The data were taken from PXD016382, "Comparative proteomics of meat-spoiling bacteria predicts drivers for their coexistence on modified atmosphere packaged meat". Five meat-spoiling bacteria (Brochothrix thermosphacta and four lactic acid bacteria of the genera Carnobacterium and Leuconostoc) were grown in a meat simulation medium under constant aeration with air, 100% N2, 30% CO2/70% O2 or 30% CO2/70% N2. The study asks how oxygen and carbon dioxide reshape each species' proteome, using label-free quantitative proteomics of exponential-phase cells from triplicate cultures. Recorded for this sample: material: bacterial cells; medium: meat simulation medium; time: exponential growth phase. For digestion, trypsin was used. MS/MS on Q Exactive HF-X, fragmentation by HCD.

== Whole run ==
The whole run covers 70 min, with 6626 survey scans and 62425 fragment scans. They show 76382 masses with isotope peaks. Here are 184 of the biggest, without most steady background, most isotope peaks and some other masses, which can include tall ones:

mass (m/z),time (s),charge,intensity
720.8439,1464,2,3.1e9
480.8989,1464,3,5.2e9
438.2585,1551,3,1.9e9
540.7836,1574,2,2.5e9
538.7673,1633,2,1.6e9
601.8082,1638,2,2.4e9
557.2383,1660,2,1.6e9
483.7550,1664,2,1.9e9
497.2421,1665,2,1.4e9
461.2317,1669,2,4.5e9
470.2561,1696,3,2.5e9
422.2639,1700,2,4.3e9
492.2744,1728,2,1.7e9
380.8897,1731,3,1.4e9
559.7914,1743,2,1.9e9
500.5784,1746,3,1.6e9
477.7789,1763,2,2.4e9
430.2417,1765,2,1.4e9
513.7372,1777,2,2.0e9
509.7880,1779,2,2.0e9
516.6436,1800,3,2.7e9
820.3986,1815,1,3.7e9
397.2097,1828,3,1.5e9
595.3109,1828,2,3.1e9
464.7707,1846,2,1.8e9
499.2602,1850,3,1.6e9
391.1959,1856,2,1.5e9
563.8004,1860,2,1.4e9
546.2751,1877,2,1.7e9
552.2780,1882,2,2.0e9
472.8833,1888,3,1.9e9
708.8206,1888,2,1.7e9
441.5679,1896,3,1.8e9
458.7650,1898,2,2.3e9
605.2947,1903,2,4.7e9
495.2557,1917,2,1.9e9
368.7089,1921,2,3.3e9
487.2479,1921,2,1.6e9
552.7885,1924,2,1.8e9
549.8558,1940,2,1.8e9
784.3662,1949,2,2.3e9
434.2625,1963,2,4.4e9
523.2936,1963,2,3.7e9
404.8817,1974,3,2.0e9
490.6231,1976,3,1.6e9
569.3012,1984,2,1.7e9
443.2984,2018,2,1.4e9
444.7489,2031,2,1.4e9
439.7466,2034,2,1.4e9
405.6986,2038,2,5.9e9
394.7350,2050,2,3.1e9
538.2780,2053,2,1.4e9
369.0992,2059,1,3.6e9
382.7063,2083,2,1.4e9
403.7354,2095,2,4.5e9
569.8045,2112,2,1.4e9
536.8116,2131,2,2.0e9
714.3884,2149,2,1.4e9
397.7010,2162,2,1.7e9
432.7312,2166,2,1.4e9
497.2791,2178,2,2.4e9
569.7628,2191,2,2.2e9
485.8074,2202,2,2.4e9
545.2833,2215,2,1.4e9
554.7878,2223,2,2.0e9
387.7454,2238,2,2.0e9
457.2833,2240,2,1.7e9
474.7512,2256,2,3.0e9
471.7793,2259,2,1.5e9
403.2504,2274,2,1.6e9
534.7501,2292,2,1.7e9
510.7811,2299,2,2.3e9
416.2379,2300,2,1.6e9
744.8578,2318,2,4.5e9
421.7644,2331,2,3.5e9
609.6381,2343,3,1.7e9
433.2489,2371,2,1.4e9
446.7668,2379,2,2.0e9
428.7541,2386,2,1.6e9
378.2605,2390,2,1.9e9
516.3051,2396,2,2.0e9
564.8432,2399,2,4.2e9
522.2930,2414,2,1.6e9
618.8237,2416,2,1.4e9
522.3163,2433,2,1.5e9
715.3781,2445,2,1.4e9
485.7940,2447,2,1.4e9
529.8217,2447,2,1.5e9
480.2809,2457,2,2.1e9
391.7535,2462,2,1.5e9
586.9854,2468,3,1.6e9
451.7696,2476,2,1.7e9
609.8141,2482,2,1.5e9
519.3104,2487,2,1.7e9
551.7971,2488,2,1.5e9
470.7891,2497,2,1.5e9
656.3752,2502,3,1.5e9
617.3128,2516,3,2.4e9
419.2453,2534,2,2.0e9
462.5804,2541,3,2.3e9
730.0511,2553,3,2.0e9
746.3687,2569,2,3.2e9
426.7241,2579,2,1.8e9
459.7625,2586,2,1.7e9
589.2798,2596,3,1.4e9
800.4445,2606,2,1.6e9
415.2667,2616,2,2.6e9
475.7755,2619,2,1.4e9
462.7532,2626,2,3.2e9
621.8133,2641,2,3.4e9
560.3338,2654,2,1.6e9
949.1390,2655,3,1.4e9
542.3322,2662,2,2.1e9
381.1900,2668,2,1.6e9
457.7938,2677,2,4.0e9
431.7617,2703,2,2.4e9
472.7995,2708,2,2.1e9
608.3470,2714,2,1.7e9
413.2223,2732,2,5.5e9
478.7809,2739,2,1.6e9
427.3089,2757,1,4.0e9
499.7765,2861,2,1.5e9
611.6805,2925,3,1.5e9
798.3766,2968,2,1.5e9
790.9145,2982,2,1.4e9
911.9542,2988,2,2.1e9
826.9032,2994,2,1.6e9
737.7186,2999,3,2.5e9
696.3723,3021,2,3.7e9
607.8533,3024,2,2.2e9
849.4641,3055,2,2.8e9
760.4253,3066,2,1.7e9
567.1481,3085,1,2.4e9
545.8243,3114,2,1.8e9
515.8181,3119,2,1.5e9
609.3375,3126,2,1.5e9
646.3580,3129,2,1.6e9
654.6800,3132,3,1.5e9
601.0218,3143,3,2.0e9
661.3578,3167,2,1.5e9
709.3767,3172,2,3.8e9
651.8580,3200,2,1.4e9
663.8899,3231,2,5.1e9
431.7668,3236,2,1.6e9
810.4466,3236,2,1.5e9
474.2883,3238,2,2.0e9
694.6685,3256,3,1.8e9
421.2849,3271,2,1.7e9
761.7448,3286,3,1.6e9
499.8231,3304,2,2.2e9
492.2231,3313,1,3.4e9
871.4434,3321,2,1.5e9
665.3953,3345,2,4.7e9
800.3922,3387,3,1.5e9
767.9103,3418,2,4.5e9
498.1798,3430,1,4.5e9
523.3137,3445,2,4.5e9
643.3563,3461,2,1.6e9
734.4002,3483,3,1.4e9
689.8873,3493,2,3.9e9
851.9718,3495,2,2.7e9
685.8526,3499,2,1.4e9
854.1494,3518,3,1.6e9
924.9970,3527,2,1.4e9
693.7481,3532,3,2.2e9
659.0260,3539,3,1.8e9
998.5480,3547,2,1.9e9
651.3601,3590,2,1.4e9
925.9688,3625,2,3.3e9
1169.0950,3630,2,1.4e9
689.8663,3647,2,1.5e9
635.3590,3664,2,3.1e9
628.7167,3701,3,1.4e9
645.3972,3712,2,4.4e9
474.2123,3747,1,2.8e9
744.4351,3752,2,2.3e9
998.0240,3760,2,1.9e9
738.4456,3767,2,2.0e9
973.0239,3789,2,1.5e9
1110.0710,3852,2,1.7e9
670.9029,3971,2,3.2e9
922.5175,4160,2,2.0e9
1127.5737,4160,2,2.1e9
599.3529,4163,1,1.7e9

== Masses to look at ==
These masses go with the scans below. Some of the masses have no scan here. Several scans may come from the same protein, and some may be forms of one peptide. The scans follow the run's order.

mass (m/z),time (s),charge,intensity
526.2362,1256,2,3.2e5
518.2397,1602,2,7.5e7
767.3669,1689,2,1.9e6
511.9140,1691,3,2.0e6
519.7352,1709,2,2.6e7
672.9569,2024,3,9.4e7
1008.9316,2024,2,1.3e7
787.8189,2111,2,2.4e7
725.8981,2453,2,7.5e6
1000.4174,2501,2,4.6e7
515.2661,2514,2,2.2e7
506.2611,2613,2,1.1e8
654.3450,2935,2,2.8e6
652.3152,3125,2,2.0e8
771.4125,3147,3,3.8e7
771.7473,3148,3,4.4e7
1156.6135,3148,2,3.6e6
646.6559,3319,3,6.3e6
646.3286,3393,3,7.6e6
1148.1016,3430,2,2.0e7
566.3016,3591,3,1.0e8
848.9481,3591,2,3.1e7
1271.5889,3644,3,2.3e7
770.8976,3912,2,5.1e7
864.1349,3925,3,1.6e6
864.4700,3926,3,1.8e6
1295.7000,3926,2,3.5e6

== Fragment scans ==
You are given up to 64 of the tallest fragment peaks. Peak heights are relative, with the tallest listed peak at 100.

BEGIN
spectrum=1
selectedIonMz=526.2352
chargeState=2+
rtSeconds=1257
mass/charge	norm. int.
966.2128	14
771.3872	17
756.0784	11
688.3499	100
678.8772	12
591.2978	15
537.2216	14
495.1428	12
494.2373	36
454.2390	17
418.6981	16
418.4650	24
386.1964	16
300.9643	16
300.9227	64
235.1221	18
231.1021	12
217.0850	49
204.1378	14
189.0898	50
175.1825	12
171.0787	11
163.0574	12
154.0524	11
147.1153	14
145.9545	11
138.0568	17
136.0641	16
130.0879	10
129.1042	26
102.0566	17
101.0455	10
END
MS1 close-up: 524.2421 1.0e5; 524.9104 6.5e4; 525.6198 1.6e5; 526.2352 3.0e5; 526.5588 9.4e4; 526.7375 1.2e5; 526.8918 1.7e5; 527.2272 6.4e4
Rank 1: SEM[Oxidation]PHYSGK (secure)
Matched peaks:
y6	688.3499
a2	189.0898
b2	217.0850
precursor-CH4SO++	494.2373
y1-H2O	129.1042
y7-CH4SO	771.3872
imm(E)	102.0566
y4	454.2390
y5	591.2978
y1	147.1153
y2	204.1378
y1-NH3	130.0879

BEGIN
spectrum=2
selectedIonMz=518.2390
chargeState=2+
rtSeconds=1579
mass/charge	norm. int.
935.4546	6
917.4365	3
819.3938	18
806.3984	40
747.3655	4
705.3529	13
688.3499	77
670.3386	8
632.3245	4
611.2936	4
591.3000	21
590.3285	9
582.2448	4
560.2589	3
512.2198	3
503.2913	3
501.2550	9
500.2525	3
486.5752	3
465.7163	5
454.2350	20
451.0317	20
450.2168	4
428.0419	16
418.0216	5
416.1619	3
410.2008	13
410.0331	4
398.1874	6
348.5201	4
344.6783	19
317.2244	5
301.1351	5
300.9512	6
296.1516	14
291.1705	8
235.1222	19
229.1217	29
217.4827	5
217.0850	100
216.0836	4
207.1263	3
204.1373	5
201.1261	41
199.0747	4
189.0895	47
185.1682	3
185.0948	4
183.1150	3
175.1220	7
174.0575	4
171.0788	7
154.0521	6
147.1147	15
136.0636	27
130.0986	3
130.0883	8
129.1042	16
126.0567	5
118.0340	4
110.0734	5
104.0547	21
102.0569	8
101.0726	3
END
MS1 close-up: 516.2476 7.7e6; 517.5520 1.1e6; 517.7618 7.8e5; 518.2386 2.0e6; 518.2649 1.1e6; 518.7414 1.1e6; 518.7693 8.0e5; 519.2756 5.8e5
Against scan 1, this peptide measures about 15.99 Da lighter. Shared peaks include that scan's b2, y1, y2, y4, y5 and y6.
Rank 1: SEMPHYSGK (secure)
Matched peaks:
b2	217.0850
y6	688.3499
a2	189.0895
imm(M)	104.0547
y5	591.3000
y4	454.2350
int PH	235.1222
y6++	344.6783
y7	819.3938
y1-H2O	129.1042
y1	147.1147
y5++	296.1516
y7++	410.2008
y1-NH3	130.0883
y6-H2O	670.3386
y3	291.1705
imm(E)	102.0569
int PHY	398.1874
y8-H2O++	465.7163
imm(H)	110.0734
y2	204.1373
int HY	301.1351
b2-H2O	199.0747
b5	582.2448
int PH-CO	207.1263

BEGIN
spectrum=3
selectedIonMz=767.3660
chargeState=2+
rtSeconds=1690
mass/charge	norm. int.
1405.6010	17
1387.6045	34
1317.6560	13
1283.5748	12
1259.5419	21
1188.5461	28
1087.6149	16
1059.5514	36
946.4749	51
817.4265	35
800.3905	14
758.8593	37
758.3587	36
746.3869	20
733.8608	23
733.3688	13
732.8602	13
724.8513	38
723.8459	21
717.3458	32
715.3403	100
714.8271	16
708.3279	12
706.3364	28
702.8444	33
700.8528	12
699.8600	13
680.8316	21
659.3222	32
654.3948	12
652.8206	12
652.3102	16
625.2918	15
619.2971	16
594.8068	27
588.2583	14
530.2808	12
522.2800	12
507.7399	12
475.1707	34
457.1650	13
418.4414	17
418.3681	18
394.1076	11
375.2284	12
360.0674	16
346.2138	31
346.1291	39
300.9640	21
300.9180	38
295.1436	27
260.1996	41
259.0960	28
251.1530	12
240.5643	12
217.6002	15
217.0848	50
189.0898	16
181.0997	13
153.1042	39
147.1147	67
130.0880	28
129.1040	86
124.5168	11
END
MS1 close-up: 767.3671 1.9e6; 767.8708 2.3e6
Rank 1: SEEELEAERDAQK (secure)
Matched peaks:
y12-NH3++	715.3403
y1-H2O	129.1040
y1	147.1147
y8	946.4749
b2	217.0848
b3	346.1291
precursor-NH3++	758.8593
precursor-H2O++	758.3587
y9	1059.5514
y7	817.4265
b4	475.1707
b12	1387.6045
y11++	659.3222
y3	346.2138
y1-NH3	130.0880
y10++	594.8068
y12++	723.8459
b11	1259.5419
y6	746.3869
a2	189.0898
b5	588.2583
y7-NH3	800.3905
y11	1317.6560
b4-H2O	457.1650
y9++	530.2808

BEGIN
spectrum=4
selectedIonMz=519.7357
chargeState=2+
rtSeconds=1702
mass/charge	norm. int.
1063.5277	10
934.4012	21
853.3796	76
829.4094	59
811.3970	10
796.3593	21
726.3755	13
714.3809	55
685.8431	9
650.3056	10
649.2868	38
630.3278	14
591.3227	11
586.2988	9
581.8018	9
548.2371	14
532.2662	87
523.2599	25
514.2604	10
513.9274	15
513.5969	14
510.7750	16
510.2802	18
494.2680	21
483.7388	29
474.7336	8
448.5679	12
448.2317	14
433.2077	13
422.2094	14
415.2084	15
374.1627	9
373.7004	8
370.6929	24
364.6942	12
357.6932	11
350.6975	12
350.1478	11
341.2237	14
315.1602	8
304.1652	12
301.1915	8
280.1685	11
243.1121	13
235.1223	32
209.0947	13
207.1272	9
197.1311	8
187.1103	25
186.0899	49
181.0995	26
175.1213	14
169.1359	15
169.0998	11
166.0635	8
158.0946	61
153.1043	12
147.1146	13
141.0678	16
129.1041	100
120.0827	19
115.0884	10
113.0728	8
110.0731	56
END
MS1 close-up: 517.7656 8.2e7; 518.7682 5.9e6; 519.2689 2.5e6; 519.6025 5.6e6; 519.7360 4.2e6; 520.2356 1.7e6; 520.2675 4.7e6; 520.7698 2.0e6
Rank 1: NAGFTDEER (secure)
Matched peaks:
y7	853.3796
a2	158.0946
b2	186.0899
y5	649.2868
y6	796.3593
imm(F)	120.0827
y1	175.1213
y4	548.2371
b3	243.1121
y3	433.2077
y2	304.1652

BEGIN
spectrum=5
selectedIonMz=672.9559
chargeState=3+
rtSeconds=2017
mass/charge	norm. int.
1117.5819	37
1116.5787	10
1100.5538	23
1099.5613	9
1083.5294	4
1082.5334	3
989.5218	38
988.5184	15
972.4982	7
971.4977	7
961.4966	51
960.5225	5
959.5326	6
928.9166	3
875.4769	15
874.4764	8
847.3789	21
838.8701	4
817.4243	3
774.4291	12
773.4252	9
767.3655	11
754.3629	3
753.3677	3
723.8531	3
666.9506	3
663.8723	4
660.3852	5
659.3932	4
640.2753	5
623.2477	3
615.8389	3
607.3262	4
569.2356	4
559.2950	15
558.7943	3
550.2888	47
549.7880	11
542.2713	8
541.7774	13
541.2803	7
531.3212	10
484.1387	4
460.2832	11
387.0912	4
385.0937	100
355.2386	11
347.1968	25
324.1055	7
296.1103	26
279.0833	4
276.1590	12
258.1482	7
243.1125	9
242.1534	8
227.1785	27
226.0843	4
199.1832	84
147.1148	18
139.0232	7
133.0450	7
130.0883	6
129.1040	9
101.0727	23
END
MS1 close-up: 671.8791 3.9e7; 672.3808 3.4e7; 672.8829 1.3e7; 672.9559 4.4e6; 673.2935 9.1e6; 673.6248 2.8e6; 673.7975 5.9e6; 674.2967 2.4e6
Compared with scan 3, the neutral mass is about 483.13 Da heavier. Recurring here: scan 3's y1, y7 and y12++.
Rank 1: C[Carbamidomethyl]YC[Carbamidomethyl]SEEELEAERDAQK (probable)
Matched peaks:
a2	296.1103
imm(Q)	101.0727
y14++	847.3789
y1	147.1148
y13++	767.3655
y1-H2O	129.1040
b2	324.1055
a1	133.0450
y2-NH3	258.1482
y1-NH3	130.0883
y14-NH3++	838.8701
b3	484.1387
precursor-H2O+++	666.9506
y15++	928.9166
y7	817.4243
y12++	723.8531
Another precursor seems to contribute: LIQNTNQALAEK, charge 2, m/z 671.88; its peaks: b2 227.1785, y2 276.1590, y3 347.1968, b3 355.2386, y4 460.2832, y5 531.3212, y7 773.4252, y8 874.4764, y9 988.5184, y10 1116.5787

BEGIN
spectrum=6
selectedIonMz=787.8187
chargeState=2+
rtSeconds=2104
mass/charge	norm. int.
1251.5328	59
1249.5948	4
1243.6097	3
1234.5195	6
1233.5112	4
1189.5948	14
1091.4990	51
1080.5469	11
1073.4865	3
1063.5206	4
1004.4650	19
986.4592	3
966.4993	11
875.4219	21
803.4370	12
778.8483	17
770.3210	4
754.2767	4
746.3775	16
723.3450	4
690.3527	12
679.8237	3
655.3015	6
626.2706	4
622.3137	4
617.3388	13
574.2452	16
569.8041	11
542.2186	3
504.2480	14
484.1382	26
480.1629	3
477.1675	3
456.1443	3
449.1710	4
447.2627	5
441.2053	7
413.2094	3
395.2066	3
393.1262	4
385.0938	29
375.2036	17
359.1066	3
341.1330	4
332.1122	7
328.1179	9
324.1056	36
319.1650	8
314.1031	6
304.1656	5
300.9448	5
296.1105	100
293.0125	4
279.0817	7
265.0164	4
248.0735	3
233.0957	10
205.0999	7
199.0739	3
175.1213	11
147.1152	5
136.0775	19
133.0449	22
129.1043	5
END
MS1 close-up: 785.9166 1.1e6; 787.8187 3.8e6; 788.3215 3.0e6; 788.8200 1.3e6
Relative to scan 5, the neutral mass is about 442.22 Da lighter. The peaks in common include scan 5's b2 and b3. Shifted by that mass, divided by the ion's charge: scan 5's y7 to 375.2036 (y3 here), y14++ to 626.2706 (y10++ here).
Rank 1: C[Carbamidomethyl]YC[Carbamidomethyl]SEEELEAER (secure)
Matched peaks:
a2	296.1105
y10	1251.5328
y9	1091.4990
b2	324.1056
b3	484.1382
a1	133.0449
y7	875.4219
imm(Y)	136.0775
y8	1004.4650
y3	375.2036
y6	746.3775
y4	504.2480
y5	617.3388
y1	175.1213
y2	304.1656
y10-H2O	1233.5112
y10++	626.2706
y9-H2O	1073.4865
y8-H2O	986.4592
a3	456.1443
int C[Carbamidomethyl]S	248.0735

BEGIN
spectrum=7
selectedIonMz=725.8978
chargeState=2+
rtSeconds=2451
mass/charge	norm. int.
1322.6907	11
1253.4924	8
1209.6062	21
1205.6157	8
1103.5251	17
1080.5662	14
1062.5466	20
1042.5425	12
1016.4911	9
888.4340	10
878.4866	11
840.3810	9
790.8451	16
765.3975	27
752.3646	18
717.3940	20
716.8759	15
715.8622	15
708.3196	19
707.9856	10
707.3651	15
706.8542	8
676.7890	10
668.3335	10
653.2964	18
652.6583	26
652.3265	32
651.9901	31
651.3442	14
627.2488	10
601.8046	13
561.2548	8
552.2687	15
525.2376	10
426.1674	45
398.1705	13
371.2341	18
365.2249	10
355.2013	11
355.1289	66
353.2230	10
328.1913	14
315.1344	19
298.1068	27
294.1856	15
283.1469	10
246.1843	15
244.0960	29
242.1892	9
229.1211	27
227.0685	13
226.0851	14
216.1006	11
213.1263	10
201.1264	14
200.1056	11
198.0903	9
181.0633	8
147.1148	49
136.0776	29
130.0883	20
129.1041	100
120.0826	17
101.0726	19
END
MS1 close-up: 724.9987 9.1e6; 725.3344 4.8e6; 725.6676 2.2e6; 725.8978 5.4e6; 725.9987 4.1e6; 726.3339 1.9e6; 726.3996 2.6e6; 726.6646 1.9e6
Rank 1: KLEW[Oxidation]INNQYVK (probable)
Matched peaks:
y1-H2O	129.1041
y1	147.1148
imm(Y)	136.0776
y6	765.3975
y9	1209.6062
y1-NH3	130.0883
imm(Q)	101.0726
b3	371.2341
y2	246.1843
y8	1080.5662
b8	1042.5425
y10	1322.6907
y7	878.4866
b3-H2O	353.2230
b2	242.1892
b9	1205.6157

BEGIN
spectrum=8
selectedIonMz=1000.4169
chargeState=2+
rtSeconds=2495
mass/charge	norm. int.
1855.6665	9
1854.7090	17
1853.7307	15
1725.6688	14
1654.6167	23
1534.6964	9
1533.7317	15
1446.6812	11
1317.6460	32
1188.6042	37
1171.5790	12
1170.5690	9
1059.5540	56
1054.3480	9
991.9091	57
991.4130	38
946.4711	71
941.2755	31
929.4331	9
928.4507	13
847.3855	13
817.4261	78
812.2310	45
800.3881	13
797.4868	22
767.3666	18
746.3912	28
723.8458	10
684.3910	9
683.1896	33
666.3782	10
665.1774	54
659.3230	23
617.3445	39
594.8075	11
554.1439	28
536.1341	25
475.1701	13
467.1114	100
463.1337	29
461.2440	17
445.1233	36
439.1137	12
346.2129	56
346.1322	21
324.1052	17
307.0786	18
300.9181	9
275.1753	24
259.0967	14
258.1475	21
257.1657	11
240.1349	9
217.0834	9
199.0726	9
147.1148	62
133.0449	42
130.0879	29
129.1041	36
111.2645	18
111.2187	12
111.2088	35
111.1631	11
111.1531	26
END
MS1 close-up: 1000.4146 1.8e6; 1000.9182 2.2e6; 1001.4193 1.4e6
Compared with scan 5, the neutral mass is about 17.03 Da lighter. Shared peaks include that scan's y1, y7, y12++, y13++ and y14++. Shifted by that mass: scan 5's b2 to 307.0786, b3 to 467.1114.
Rank 1: C[Pyro-carbamidomethyl]YC[Carbamidomethyl]SEEELEAERDAQK (favoured)
Matched peaks:
b3	467.1114
y7	817.4261
y8	946.4711
y1	147.1148
precursor-NH3++	991.9091
y9	1059.5540
y3	346.2129
b5-H2O	665.1774
b6	812.2310
imm(C(cam))	133.0449
y5	617.3445
precursor-H2O++	991.4130
y10	1188.6042
y1-H2O	129.1041
b5	683.1896
y11	1317.6460
b7	941.2755
y1-NH3	130.0879
b4	554.1439
y6	746.3912
b4-H2O	536.1341
y2	275.1753
b13	1654.6167
y11++	659.3230
y2-NH3	258.1475
y13++	767.3666
b2	307.0786
int YC[Carbamidomethyl]	324.1052
y4	461.2440
b15	1853.7307
y13	1533.7317
b14	1725.6688
int EE	259.0967
y7-NH3	800.3881
int SEEE	475.1701
y8-H2O	928.4507
y14++	847.3855
a3	439.1137
y10-NH3	1171.5790
y2-H2O	257.1657
y10++	594.8075
y12	1446.6812
y12++	723.8458
y8-NH3	929.4331
int SE	217.0834
b8	1054.3480
int SE-H2O	199.0726

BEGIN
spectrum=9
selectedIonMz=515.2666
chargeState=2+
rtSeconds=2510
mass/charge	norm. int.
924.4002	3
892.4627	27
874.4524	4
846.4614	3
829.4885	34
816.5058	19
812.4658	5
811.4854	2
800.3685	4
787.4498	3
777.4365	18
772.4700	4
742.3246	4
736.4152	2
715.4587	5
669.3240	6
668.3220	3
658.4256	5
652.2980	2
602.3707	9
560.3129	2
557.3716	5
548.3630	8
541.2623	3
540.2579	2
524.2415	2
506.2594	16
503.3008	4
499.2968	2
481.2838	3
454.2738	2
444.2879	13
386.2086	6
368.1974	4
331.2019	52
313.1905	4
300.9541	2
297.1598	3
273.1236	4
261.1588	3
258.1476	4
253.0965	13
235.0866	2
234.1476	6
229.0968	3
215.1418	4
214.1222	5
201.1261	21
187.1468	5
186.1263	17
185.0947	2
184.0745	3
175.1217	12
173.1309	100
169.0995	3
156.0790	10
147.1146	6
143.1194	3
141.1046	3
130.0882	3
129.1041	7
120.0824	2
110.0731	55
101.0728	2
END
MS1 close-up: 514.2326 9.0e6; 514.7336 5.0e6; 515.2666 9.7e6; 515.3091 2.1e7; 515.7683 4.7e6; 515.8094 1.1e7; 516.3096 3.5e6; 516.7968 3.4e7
Rank 1: HN[Deamidated]GGDFILR (secure)
Matched peaks:
imm(H)	110.0731
y8	892.4627
y7	777.4365
precursor-H2O++	506.2594
b2	253.0965
y1	175.1217
y4	548.3630
y8-H2O	874.4524
b7	742.3246
b4++	184.0745
imm(F)	120.0824
b2-H2O	235.0866

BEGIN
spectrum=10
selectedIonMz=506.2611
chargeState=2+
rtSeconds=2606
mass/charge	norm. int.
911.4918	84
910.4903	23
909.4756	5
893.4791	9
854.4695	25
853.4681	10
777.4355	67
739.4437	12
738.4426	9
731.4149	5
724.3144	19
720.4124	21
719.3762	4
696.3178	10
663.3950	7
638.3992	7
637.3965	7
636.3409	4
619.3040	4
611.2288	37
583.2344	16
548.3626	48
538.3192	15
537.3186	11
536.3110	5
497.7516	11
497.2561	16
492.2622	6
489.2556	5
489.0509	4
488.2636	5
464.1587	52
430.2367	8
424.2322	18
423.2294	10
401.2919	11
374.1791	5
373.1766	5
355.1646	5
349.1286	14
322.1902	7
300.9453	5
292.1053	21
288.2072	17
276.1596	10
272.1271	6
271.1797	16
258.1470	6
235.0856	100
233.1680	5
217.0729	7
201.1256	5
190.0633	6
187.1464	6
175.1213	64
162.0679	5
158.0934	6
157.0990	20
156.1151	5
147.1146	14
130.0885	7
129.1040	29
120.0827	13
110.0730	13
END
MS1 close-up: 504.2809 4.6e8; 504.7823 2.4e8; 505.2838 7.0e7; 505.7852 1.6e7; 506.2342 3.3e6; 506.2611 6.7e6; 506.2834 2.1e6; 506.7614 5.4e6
Relative to scan 9, the neutral mass is about 18.01 Da lighter. The peaks in common include that scan's y1, y4 and y7. Shifted by that mass: scan 9's b2 to 235.0856, b7 to 724.3144.
Rank 1: HN[Ammonia-loss]GGDFILR (favoured)
Matched peaks:
b2	235.0856
y7	777.4355
y1	175.1213
b5	464.1587
y4	548.3626
b6	611.2288
y6	720.4124
b3	292.1053
b7	724.3144
y2	288.2072
a6	583.2344
precursor-H2O++	497.2561
y2-NH3	271.1797
b4	349.1286
imm(H)	110.0730
imm(F)	120.0827
precursor-NH3++	497.7516
y3	401.2919
a7	696.3178
y5	663.3950
b2-H2O	217.0729
y1-NH3	158.0934

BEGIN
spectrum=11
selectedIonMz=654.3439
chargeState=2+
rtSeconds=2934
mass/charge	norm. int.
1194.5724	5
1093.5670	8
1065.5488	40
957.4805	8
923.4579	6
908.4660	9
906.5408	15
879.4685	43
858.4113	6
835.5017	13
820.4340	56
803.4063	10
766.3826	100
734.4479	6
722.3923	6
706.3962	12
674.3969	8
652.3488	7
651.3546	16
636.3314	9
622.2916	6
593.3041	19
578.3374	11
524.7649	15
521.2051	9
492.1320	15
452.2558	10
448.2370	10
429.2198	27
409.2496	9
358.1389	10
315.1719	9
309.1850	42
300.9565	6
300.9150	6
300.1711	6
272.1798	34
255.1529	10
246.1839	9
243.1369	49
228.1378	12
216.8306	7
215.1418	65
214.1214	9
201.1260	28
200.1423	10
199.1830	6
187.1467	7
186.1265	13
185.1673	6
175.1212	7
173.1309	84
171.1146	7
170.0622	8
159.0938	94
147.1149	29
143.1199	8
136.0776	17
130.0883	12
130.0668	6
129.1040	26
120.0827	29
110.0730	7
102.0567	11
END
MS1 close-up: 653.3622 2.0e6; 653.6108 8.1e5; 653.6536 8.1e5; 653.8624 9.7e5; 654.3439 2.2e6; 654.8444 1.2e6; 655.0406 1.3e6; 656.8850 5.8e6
Rank 1: LEWIN[Deamidated]NQYVK (probable); alternatively LEWINN[Deamidated]QYVK (outside chance)
The doubt is over which residue is modified.
Matched peaks (first sequence):
y6	766.3826
imm(W)	159.0938
a2	215.1418
b2	243.1369
y7	879.4685
y8	1065.5488
y1	147.1149
b3	429.2198
y1-H2O	129.1040
imm(Y)	136.0776
y5	651.3546
y8-NH3++	524.7649
y1-NH3	130.0883
imm(E)	102.0567
int N[Deamidated]NQ	358.1389
y2	246.1839
int N[Deamidated]NQY	521.2051
y3	409.2496

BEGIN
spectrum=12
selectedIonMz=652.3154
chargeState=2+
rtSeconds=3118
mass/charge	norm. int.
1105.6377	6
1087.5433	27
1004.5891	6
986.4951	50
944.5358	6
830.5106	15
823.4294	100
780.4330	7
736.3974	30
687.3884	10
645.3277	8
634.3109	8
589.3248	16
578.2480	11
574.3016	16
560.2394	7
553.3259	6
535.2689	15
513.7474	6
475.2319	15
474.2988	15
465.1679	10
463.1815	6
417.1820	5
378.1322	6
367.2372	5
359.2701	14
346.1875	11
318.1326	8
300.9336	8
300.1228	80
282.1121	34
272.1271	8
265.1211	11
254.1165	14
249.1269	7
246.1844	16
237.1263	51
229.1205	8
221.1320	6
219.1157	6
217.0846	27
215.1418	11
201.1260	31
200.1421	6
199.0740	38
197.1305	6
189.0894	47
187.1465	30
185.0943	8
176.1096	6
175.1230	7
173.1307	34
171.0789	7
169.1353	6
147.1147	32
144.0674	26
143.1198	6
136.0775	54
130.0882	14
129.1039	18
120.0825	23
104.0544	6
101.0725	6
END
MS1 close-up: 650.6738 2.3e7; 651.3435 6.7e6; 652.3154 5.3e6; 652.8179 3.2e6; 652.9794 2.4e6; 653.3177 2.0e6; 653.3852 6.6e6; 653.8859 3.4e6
Rank 1: DTTYSFDDLVK (secure)
Matched peaks:
y7	823.4294
b3-H2O	300.1228
imm(Y)	136.0775
int TY-CO	237.1263
y8	986.4951
a2	189.0894
b2-H2O	199.0740
y1	147.1147
int DL-CO	201.1260
y6	736.3974
y9	1087.5433
b2	217.0846
imm(F)	120.0825
y1-H2O	129.1039
y2	246.1844
y5	589.3248
y9-H2O++	535.2689
y4	474.2988
y3	359.2701
y1-NH3	130.0882
int TY	265.1211
int SFDD	465.1679
b3	318.1326
int DL	229.1205
int FDD	378.1322

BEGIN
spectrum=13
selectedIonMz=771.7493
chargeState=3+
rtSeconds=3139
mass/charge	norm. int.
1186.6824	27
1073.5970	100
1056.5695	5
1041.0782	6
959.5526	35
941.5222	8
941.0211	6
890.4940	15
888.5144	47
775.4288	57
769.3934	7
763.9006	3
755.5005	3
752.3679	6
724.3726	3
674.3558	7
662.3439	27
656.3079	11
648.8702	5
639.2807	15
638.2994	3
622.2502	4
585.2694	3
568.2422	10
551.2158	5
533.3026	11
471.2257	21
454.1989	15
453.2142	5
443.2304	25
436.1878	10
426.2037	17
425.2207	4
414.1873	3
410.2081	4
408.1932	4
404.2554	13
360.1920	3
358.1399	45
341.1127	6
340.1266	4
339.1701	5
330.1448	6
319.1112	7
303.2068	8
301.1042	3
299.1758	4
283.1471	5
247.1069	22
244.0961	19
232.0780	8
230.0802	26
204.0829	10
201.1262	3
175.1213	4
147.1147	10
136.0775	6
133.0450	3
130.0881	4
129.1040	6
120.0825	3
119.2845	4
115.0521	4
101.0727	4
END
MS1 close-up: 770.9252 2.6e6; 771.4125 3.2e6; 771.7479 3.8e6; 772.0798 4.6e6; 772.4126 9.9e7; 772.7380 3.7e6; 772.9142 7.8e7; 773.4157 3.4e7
Rank 1: C[Carbamidomethyl]ASLTPAEQAEKEAAGLTPVIR selected as M+1 (uncertain)
Matched peaks:
y17++	890.4940
a2	204.0829
b2	232.0780
y18++ isotope	941.5222
b3	319.1112
y18++	941.0211
y20++	1041.0782
y1	175.1213
imm(Q)	101.0727
a1	133.0450
b3-H2O	301.1042
b4-H2O	414.1873

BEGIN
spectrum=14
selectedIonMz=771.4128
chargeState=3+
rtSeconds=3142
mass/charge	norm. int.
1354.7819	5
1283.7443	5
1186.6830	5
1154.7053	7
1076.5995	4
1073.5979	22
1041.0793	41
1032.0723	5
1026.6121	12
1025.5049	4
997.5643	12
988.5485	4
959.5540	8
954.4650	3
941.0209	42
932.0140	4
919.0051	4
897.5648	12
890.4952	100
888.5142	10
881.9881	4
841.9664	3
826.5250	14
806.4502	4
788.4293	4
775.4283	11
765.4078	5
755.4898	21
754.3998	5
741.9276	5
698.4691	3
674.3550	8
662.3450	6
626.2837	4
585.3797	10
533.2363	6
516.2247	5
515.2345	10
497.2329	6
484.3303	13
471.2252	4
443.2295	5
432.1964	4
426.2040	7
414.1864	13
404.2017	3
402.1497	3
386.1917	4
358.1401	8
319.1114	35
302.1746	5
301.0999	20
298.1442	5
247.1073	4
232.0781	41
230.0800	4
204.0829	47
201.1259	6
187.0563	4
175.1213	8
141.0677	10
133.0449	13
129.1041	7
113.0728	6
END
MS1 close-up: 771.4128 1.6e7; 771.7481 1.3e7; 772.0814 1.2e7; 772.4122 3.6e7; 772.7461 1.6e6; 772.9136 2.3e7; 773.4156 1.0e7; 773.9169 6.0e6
Rank 1: C[Carbamidomethyl]ASLTPAEQAEKEAAGLTPVIR (secure)
Matched peaks:
y17++	890.4952
a2	204.0829
y18++	941.0209
b2	232.0781
y20++	1041.0793
b3	319.1114
y7	755.4898
b3-H2O	301.0999
y8	826.5250
b4-H2O	414.1864
y4	484.3303
a1	133.0449
y9	897.5648
y19++	997.5643
y10	1026.6121
y5	585.3797
b5-H2O	515.2345
y1	175.1213
y11	1154.7053
int PAEQ	426.2040
int SL	201.1259
precursor-H2O+++	765.4078
y20-H2O++	1032.0723
y12	1283.7443
y14++	741.9276
int SLT	302.1746
int PAE	298.1442
y13	1354.7819
int PAEQAE	626.2837
y19-H2O++	988.5485
b4	432.1964
y17-NH3++	881.9881
y21++	1076.5995
y18-H2O++	932.0140
y15++	806.4502
y6	698.4691
y16++	841.9664
a4	404.2017

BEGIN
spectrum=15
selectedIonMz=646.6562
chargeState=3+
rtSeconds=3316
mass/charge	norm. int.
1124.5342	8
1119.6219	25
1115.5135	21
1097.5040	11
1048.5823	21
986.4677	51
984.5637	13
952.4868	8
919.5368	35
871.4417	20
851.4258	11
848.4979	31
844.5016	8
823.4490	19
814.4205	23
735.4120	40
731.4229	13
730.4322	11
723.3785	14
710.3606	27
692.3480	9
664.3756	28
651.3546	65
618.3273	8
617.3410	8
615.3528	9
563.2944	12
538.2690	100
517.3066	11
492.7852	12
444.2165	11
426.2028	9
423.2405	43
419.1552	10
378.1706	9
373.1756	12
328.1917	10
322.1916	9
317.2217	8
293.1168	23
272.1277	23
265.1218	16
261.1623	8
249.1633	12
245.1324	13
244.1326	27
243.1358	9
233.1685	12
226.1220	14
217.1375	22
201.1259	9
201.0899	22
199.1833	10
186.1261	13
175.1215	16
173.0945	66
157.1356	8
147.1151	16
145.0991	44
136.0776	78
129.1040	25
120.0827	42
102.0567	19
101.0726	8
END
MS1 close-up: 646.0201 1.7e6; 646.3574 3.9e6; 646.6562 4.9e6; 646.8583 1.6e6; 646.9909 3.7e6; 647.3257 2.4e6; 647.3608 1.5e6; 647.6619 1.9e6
Rank 1: GKFTEFLEN[Deamidated]GYIDTFR (secure)
Matched peaks:
y4	538.2690
imm(Y)	136.0776
y5	651.3546
y8	986.4677
y3	423.2405
imm(F)	120.0827
b6	710.3606
y6	814.4205
y9	1115.5135
y7	871.4417
b7	823.4490
imm(E)	102.0567
y1	175.1215
b2	186.1261
int FL-CO	233.1685
b5	563.2944
y9-H2O	1097.5040
b6-H2O	692.3480
y2	322.1916
int FTE	378.1706
int LE	243.1358
b8	952.4868
int FL	261.1623
b10	1124.5342

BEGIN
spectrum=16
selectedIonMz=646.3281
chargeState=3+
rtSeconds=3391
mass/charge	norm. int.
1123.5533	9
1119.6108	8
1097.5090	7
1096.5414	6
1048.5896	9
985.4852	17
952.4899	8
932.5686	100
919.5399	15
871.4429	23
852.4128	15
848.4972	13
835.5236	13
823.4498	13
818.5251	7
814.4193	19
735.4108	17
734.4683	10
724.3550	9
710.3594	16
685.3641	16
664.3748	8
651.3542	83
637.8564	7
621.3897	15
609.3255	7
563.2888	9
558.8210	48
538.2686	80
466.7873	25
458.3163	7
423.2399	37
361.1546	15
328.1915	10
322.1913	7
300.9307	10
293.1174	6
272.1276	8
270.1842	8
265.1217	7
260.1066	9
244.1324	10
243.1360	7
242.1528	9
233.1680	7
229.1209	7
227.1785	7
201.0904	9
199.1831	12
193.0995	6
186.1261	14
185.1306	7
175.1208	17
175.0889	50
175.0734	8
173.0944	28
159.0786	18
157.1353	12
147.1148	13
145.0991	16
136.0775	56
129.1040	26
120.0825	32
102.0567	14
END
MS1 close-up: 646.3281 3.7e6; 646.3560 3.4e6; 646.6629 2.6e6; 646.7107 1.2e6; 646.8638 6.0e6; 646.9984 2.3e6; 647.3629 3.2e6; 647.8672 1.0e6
Against scan 15, this peptide measures about 0.98 Da lighter. The peaks in common include that scan's b8, y1, y2, y3, y4, y5, y6 and y7. Moved by the same mass: that scan's b10 to 1123.5533, y8 to 985.4852.
Rank 1: GKFTEFLENGYIDTFR (secure)
Matched peaks:
y5	651.3542
y4	538.2686
imm(Y)	136.0775
y3	423.2399
imm(F)	120.0825
y7	871.4429
y6	814.4193
y8	985.4852
y1	175.1208
b6	710.3594
imm(E)	102.0567
b2	186.1261
b7	823.4498
b5	563.2888
b10	1123.5533
b8	952.4899
y9-NH3	1097.5090
y2	322.1913

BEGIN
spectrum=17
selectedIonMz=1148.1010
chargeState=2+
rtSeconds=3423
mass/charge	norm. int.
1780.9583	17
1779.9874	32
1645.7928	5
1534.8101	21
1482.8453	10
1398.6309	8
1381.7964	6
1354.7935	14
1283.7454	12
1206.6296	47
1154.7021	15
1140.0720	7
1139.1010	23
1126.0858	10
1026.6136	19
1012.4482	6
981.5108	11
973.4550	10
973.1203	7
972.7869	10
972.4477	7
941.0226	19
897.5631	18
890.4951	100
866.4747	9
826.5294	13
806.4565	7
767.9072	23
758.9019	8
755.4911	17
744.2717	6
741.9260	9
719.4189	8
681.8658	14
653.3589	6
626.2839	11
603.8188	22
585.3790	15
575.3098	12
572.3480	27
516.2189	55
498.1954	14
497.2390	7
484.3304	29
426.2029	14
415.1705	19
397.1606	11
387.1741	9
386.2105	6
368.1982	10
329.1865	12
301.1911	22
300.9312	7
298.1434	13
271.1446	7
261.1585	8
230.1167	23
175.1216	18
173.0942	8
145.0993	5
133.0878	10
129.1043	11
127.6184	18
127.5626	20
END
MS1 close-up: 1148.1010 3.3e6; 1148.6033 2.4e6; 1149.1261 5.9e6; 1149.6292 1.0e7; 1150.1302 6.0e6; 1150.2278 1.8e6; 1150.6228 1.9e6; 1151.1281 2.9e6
Against scan 14, the neutral mass is about 17.03 Da lighter. The peaks in common include scan 14's y10, y11, y12, y13, y14++, y15++, y17++ and y18++. Moved by the same mass: scan 14's b4 to 415.1705.
Rank 1: C[Pyro-carbamidomethyl]ASLTPAEQAEKEAAGLTPVIR (favoured)
Matched peaks:
y17++	890.4951
b5	516.2189
y17	1779.9874
y4	484.3304
precursor-H2O++	1139.1010
y10	1026.6136
b4	415.1705
y18++	941.0226
y9	897.5631
y1	175.1216
y7	755.4911
y5	585.3790
y11	1154.7021
int PAEQ	426.2029
y13	1354.7935
y8	826.5294
int PAE	298.1434
int AEK	329.1865
y12	1283.7454
b4-H2O	397.1606
int PAEQAE	626.2839
y14	1482.8453
a4	387.1741
y14++	741.9260
b13	1398.6309
int PAEQA	497.2390
y15++	806.4565
b10	1012.4482

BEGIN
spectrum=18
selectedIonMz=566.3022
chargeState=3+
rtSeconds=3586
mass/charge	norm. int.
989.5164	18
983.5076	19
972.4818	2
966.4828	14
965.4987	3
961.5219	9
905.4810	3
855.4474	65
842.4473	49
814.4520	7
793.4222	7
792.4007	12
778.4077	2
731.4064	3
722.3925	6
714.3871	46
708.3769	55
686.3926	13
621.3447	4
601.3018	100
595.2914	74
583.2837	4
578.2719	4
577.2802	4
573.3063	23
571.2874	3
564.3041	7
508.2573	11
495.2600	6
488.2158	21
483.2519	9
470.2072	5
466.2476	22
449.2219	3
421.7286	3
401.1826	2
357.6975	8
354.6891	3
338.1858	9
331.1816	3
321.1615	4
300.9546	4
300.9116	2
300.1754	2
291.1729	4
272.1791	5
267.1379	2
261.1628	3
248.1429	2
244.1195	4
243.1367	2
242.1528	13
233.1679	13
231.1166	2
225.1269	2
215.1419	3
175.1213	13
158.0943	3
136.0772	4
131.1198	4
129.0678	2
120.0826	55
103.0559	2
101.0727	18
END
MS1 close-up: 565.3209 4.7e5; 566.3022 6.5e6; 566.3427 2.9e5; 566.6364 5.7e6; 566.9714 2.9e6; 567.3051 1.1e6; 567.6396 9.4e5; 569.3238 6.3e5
Rank 1: RDESILQFIEQYR (secure)
Matched peaks:
b5	601.3018
y4	595.2914
y6	855.4474
imm(F)	120.0826
y5	708.3769
b7	842.4473
b6	714.3871
a5	573.3063
y3	466.2476
b4	488.2158
y7	983.5076
imm(Q)	101.0727
b8	989.5164
y7-NH3	966.4828
y1	175.1213
int LQ	242.1528
a6	686.3926
int FI-CO	233.1679
y2	338.1858
y7-H2O++	483.2519
a8	961.5219
b6++	357.6975
a7	814.4520
b8++	495.2600
b4-H2O	470.2072
y2-NH3	321.1615
y4-H2O	577.2802
imm(Y)	136.0772
y3-NH3	449.2219
y5++	354.6891
y1-NH3	158.0943
int IE-CO	215.1419
y7-H2O	965.4987
b7++	421.7286
int FI	261.1628
int IE	243.1367
b3	401.1826
int IE-H2O	225.1269
b8-NH3	972.4818

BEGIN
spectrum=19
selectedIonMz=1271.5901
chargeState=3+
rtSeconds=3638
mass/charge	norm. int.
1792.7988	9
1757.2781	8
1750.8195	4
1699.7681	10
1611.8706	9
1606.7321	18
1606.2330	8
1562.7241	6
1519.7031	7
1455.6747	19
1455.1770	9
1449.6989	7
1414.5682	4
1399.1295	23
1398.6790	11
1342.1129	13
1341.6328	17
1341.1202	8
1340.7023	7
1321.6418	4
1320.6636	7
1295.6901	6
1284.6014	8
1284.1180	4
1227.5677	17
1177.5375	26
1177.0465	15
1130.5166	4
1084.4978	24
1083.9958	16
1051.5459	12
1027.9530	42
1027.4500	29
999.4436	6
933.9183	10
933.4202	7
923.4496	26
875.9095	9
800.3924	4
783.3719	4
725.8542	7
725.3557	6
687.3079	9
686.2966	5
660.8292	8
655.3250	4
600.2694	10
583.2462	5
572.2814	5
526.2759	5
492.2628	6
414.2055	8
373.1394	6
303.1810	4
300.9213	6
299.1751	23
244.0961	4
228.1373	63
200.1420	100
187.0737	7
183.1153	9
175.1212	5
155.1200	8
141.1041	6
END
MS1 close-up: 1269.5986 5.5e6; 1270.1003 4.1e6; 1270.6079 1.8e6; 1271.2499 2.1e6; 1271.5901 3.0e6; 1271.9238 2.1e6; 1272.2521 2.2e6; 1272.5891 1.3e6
Rank 1: NIADGESSQLDNLSWLGM[Oxidation]DWDEGPDKPGNYGPYR (uncertain); alternatively NIADGESSQLDNLSW[Oxidation]LGMDWDEGPDKPGNYGPYR (outside chance)
The doubt is over which residue is modified.
Matched peaks (first sequence):
a2	200.1420
b2	228.1373
y8	923.4496
b3	299.1751
y23++	1342.1129
y9	1051.5459
b6	600.2694
y16++ isotope	933.9183
y15++	875.9095
b7	687.3079
y12++	660.8292
b4	414.2055
y16++	933.4202
int AD	187.0737
y13++ isotope	725.8542
y12	1320.6636
y13	1449.6989
y13++	725.3557
y4	492.2628
int ADGE	373.1394
b6-NH3	583.2462
y1	175.1212
y9++	526.2759
b11	1130.5166
y5	655.3250
y15	1750.8195
int ADG	244.0961

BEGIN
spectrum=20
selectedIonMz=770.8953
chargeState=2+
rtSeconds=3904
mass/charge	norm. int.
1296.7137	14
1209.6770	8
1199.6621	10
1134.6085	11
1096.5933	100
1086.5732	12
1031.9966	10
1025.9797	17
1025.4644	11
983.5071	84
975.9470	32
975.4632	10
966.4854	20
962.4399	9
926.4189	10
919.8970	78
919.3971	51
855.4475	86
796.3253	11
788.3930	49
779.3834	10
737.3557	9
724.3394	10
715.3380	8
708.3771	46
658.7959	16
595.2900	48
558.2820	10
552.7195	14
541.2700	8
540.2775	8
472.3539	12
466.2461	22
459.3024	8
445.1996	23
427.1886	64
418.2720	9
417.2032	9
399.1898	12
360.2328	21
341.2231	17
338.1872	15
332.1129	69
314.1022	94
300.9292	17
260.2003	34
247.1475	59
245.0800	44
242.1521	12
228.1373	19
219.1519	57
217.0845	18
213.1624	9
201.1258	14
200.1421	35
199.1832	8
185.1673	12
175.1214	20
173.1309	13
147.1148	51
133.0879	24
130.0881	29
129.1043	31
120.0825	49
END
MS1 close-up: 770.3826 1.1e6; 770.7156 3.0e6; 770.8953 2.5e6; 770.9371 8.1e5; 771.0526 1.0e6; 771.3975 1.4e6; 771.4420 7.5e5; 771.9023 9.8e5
Compared with scan 18, the neutral mass is about 156.11 Da lighter. Shared peaks include that scan's y1, y2, y3, y4, y5, y6 and y7. Shifted by that mass: that scan's b3 to 245.0800 (b2 here), b4 to 332.1129 (b3 here), b5 to 445.1996 (b4 here), b6 to 558.2820 (b5 here).
Rank 1: DESILQFIEQYR (secure)
Matched peaks:
y8	1096.5933
b3-H2O	314.1022
y6	855.4475
y7	983.5071
b3	332.1129
b4-H2O	427.1886
imm(F)	120.0825
y4	595.2900
y5	708.3771
b2	245.0800
b4	445.1996
y3	466.2461
y1	175.1214
y7-NH3	966.4854
a2	217.0845
y2	338.1872
y10	1296.7137
int SI	201.1258
int SI-CO	173.1309
int LQ	242.1521
b5	558.2820
a4	417.2032
b5-H2O	540.2775
y9	1209.6770

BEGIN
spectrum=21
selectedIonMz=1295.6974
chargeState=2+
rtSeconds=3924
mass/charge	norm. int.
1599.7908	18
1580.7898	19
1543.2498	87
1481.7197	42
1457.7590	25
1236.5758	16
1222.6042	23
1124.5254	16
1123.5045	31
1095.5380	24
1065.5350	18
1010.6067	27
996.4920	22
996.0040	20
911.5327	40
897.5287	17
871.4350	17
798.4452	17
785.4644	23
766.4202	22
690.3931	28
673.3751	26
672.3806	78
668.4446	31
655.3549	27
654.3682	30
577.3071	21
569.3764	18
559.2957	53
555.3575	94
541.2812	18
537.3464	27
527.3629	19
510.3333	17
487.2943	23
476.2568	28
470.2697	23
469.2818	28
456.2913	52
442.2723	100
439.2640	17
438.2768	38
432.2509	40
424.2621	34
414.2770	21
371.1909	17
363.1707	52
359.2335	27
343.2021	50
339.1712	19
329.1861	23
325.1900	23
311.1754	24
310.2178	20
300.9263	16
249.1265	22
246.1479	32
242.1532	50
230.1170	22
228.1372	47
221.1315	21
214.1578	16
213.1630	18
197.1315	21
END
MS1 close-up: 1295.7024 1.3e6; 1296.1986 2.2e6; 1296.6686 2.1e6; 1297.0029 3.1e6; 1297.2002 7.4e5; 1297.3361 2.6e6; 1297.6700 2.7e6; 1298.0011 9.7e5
Rank 1: LVSAAILNEVVGSDHC[Carbamidomethyl]PVELQINL (secure)
Matched peaks:
b5	442.2723
b6	555.3575
int SAAI	343.2021
y2-H2O	228.1372
y13	1481.7197
b9	911.5327
b5-H2O	424.2621
y2	246.1479
b7	668.4446
y4-H2O	469.2818
y3	359.2335
b10	1010.6067
b6-H2O	537.3464
y4	487.2943
int VSAA	329.1861
y4-NH3	470.2697
int SAA	230.1170
a5	414.2770
b19++	996.0040
a6	527.3629
y14	1580.7898
b2	213.1630
int PVEL	439.2640

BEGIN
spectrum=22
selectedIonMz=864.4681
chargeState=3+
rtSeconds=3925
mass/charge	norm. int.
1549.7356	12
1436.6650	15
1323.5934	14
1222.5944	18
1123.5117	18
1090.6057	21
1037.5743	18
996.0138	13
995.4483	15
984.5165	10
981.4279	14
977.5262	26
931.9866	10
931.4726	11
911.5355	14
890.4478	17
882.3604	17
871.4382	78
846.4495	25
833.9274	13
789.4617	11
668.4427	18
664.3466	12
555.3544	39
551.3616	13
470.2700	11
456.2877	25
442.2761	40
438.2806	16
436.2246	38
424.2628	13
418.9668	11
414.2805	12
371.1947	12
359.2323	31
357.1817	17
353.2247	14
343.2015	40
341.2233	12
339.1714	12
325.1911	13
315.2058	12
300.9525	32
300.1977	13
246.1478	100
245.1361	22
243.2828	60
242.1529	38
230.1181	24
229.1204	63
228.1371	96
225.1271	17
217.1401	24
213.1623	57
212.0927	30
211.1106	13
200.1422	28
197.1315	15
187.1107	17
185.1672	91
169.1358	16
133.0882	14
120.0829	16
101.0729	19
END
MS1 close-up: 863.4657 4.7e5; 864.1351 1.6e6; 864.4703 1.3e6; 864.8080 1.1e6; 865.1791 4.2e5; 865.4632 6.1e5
Rank 1: LVSAAILNEVVGSDHC[Carbamidomethyl]PVELQINL selected as M+1 (probable)
Matched peaks:
y2	246.1478
y2-H2O	228.1371
a2	185.1672
y2-NH3	229.1204
b2	213.1623
int SAAI	343.2015
b5	442.2761
b6	555.3544
y3	359.2323
int SAA	230.1181
imm(Q)	101.0729
b7	668.4427
int LNE	357.1817
b9	911.5355
b4-H2O	353.2247
b19++	996.0138
b3	300.1977
b5-H2O	424.2628
int LNE-H2O	339.1714
int ELQ	371.1947
y3-H2O	341.2233
y4-NH3	470.2700
b18++	931.4726

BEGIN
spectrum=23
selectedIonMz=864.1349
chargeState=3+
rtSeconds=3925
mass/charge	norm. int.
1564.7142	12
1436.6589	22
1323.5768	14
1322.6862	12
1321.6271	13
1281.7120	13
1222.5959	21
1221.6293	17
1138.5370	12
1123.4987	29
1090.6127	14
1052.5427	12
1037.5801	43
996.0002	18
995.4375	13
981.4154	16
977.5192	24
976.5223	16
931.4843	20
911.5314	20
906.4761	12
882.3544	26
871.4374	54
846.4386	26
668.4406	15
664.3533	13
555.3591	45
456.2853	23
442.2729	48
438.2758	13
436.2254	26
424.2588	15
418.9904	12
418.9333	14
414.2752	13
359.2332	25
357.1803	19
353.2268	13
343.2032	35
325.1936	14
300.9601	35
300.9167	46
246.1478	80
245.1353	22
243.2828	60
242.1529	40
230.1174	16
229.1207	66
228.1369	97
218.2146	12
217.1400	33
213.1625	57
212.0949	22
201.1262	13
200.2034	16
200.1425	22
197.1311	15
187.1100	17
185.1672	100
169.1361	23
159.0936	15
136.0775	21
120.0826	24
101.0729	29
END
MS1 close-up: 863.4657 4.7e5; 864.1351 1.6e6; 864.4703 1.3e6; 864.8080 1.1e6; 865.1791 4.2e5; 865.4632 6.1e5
Same neutral mass as scan 21, in a different charge state and at about the same time. Recurring here: that scan's b2, b5, b6, b7, b9, b19++, y2 and y3.
Rank 1: LVSAAILNEVVGSDHC[Carbamidomethyl]PVELQINL (probable)
Matched peaks:
a2	185.1672
y2-H2O	228.1369
y2	246.1478
y2-NH3	229.1207
b2	213.1625
b5	442.2729
b6	555.3591
int SAAI	343.2032
imm(Q)	101.0729
y3	359.2332
b18++	931.4843
b9	911.5314
int LNE	357.1803
b19++	996.0002
b23-NH3++	1221.6293
int SAA	230.1174
b7	668.4406
b5-H2O	424.2588
b4-H2O	353.2268
a5	414.2752
b20++	1052.5427

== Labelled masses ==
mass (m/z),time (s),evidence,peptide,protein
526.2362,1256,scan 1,SEM[Oxidation]PHYSGK,gltX
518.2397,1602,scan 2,SEMPHYSGK,gltX
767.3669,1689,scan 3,SEEELEAERDAQK,gltX
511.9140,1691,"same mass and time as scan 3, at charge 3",SEEELEAERDAQK,gltX
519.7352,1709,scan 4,NAGFTDEER,Exodeoxyribonuclease III (A0AAW9K0J6)
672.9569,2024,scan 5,C[Carbamidomethyl]YC[Carbamidomethyl]SEEELEAERDAQK,gltX
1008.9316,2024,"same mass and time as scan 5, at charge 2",C[Carbamidomethyl]YC[Carbamidomethyl]SEEELEAERDAQK,gltX
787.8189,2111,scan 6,C[Carbamidomethyl]YC[Carbamidomethyl]SEEELEAER,gltX
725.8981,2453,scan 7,KLEW[Oxidation]INNQYVK,gltX
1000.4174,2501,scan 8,C[Pyro-carbamidomethyl]YC[Carbamidomethyl]SEEELEAERDAQK (uncertain),"gltX, if the peptide is right"
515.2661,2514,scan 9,HN[Deamidated]GGDFILR,gltX
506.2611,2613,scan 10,HN[Ammonia-loss]GGDFILR (uncertain),"gltX, if the peptide is right"
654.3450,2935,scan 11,LEWIN[Deamidated]NQYVK (site uncertain),gltX
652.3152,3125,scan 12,DTTYSFDDLVK,gltX
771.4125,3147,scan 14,C[Carbamidomethyl]ASLTPAEQAEKEAAGLTPVIR,gltX
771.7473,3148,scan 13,C[Carbamidomethyl]ASLTPAEQAEKEAAGLTPVIR selected as M+1 (uncertain),"gltX, if the peptide is right"
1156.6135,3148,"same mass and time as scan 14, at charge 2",C[Carbamidomethyl]ASLTPAEQAEKEAAGLTPVIR,gltX
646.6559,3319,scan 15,GKFTEFLEN[Deamidated]GYIDTFR,Exodeoxyribonuclease III (A0AAW9K0J6)
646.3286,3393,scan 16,GKFTEFLENGYIDTFR,Exodeoxyribonuclease III (A0AAW9K0J6)
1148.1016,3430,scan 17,C[Pyro-carbamidomethyl]ASLTPAEQAEKEAAGLTPVIR (uncertain),"gltX, if the peptide is right"
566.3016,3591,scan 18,RDESILQFIEQYR,gltX
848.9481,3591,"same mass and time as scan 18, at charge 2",RDESILQFIEQYR,gltX
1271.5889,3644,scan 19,NIADGESSQLDNLSWLGM[Oxidation]DWDEGPDKPGNYGPYR (site uncertain),gltX
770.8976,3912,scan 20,DESILQFIEQYR,gltX
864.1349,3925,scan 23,LVSAAILNEVVGSDHC[Carbamidomethyl]PVELQINL,Exodeoxyribonuclease III (A0AAW9K0J6)
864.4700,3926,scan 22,LVSAAILNEVVGSDHC[Carbamidomethyl]PVELQINL selected as M+1,Exodeoxyribonuclease III (A0AAW9K0J6)
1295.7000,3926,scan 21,LVSAAILNEVVGSDHC[Carbamidomethyl]PVELQINL,Exodeoxyribonuclease III (A0AAW9K0J6)

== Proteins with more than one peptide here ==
- Scans 1, 2, 3, 5, 6, 7, 9, 11, 12, 14, 18, 19 and 20: 12 peptides of Glutamate--tRNA ligase (gltX, A0AAW9K4M5). These scans cover residues 34-42, 51-84, 108-123, 126-156, 162-172, 258-270 and 322-332 of its 490 residues. Scans 8, 10, 13 and 17 may belong here too.
- Scans 4, 15, 16, 21, 22 and 23: 3 peptides of Exodeoxyribonuclease III (RAK27_11395, A0AAW9K0J6). These scans cover residues 163-187 and 228-251 of its 251 residues.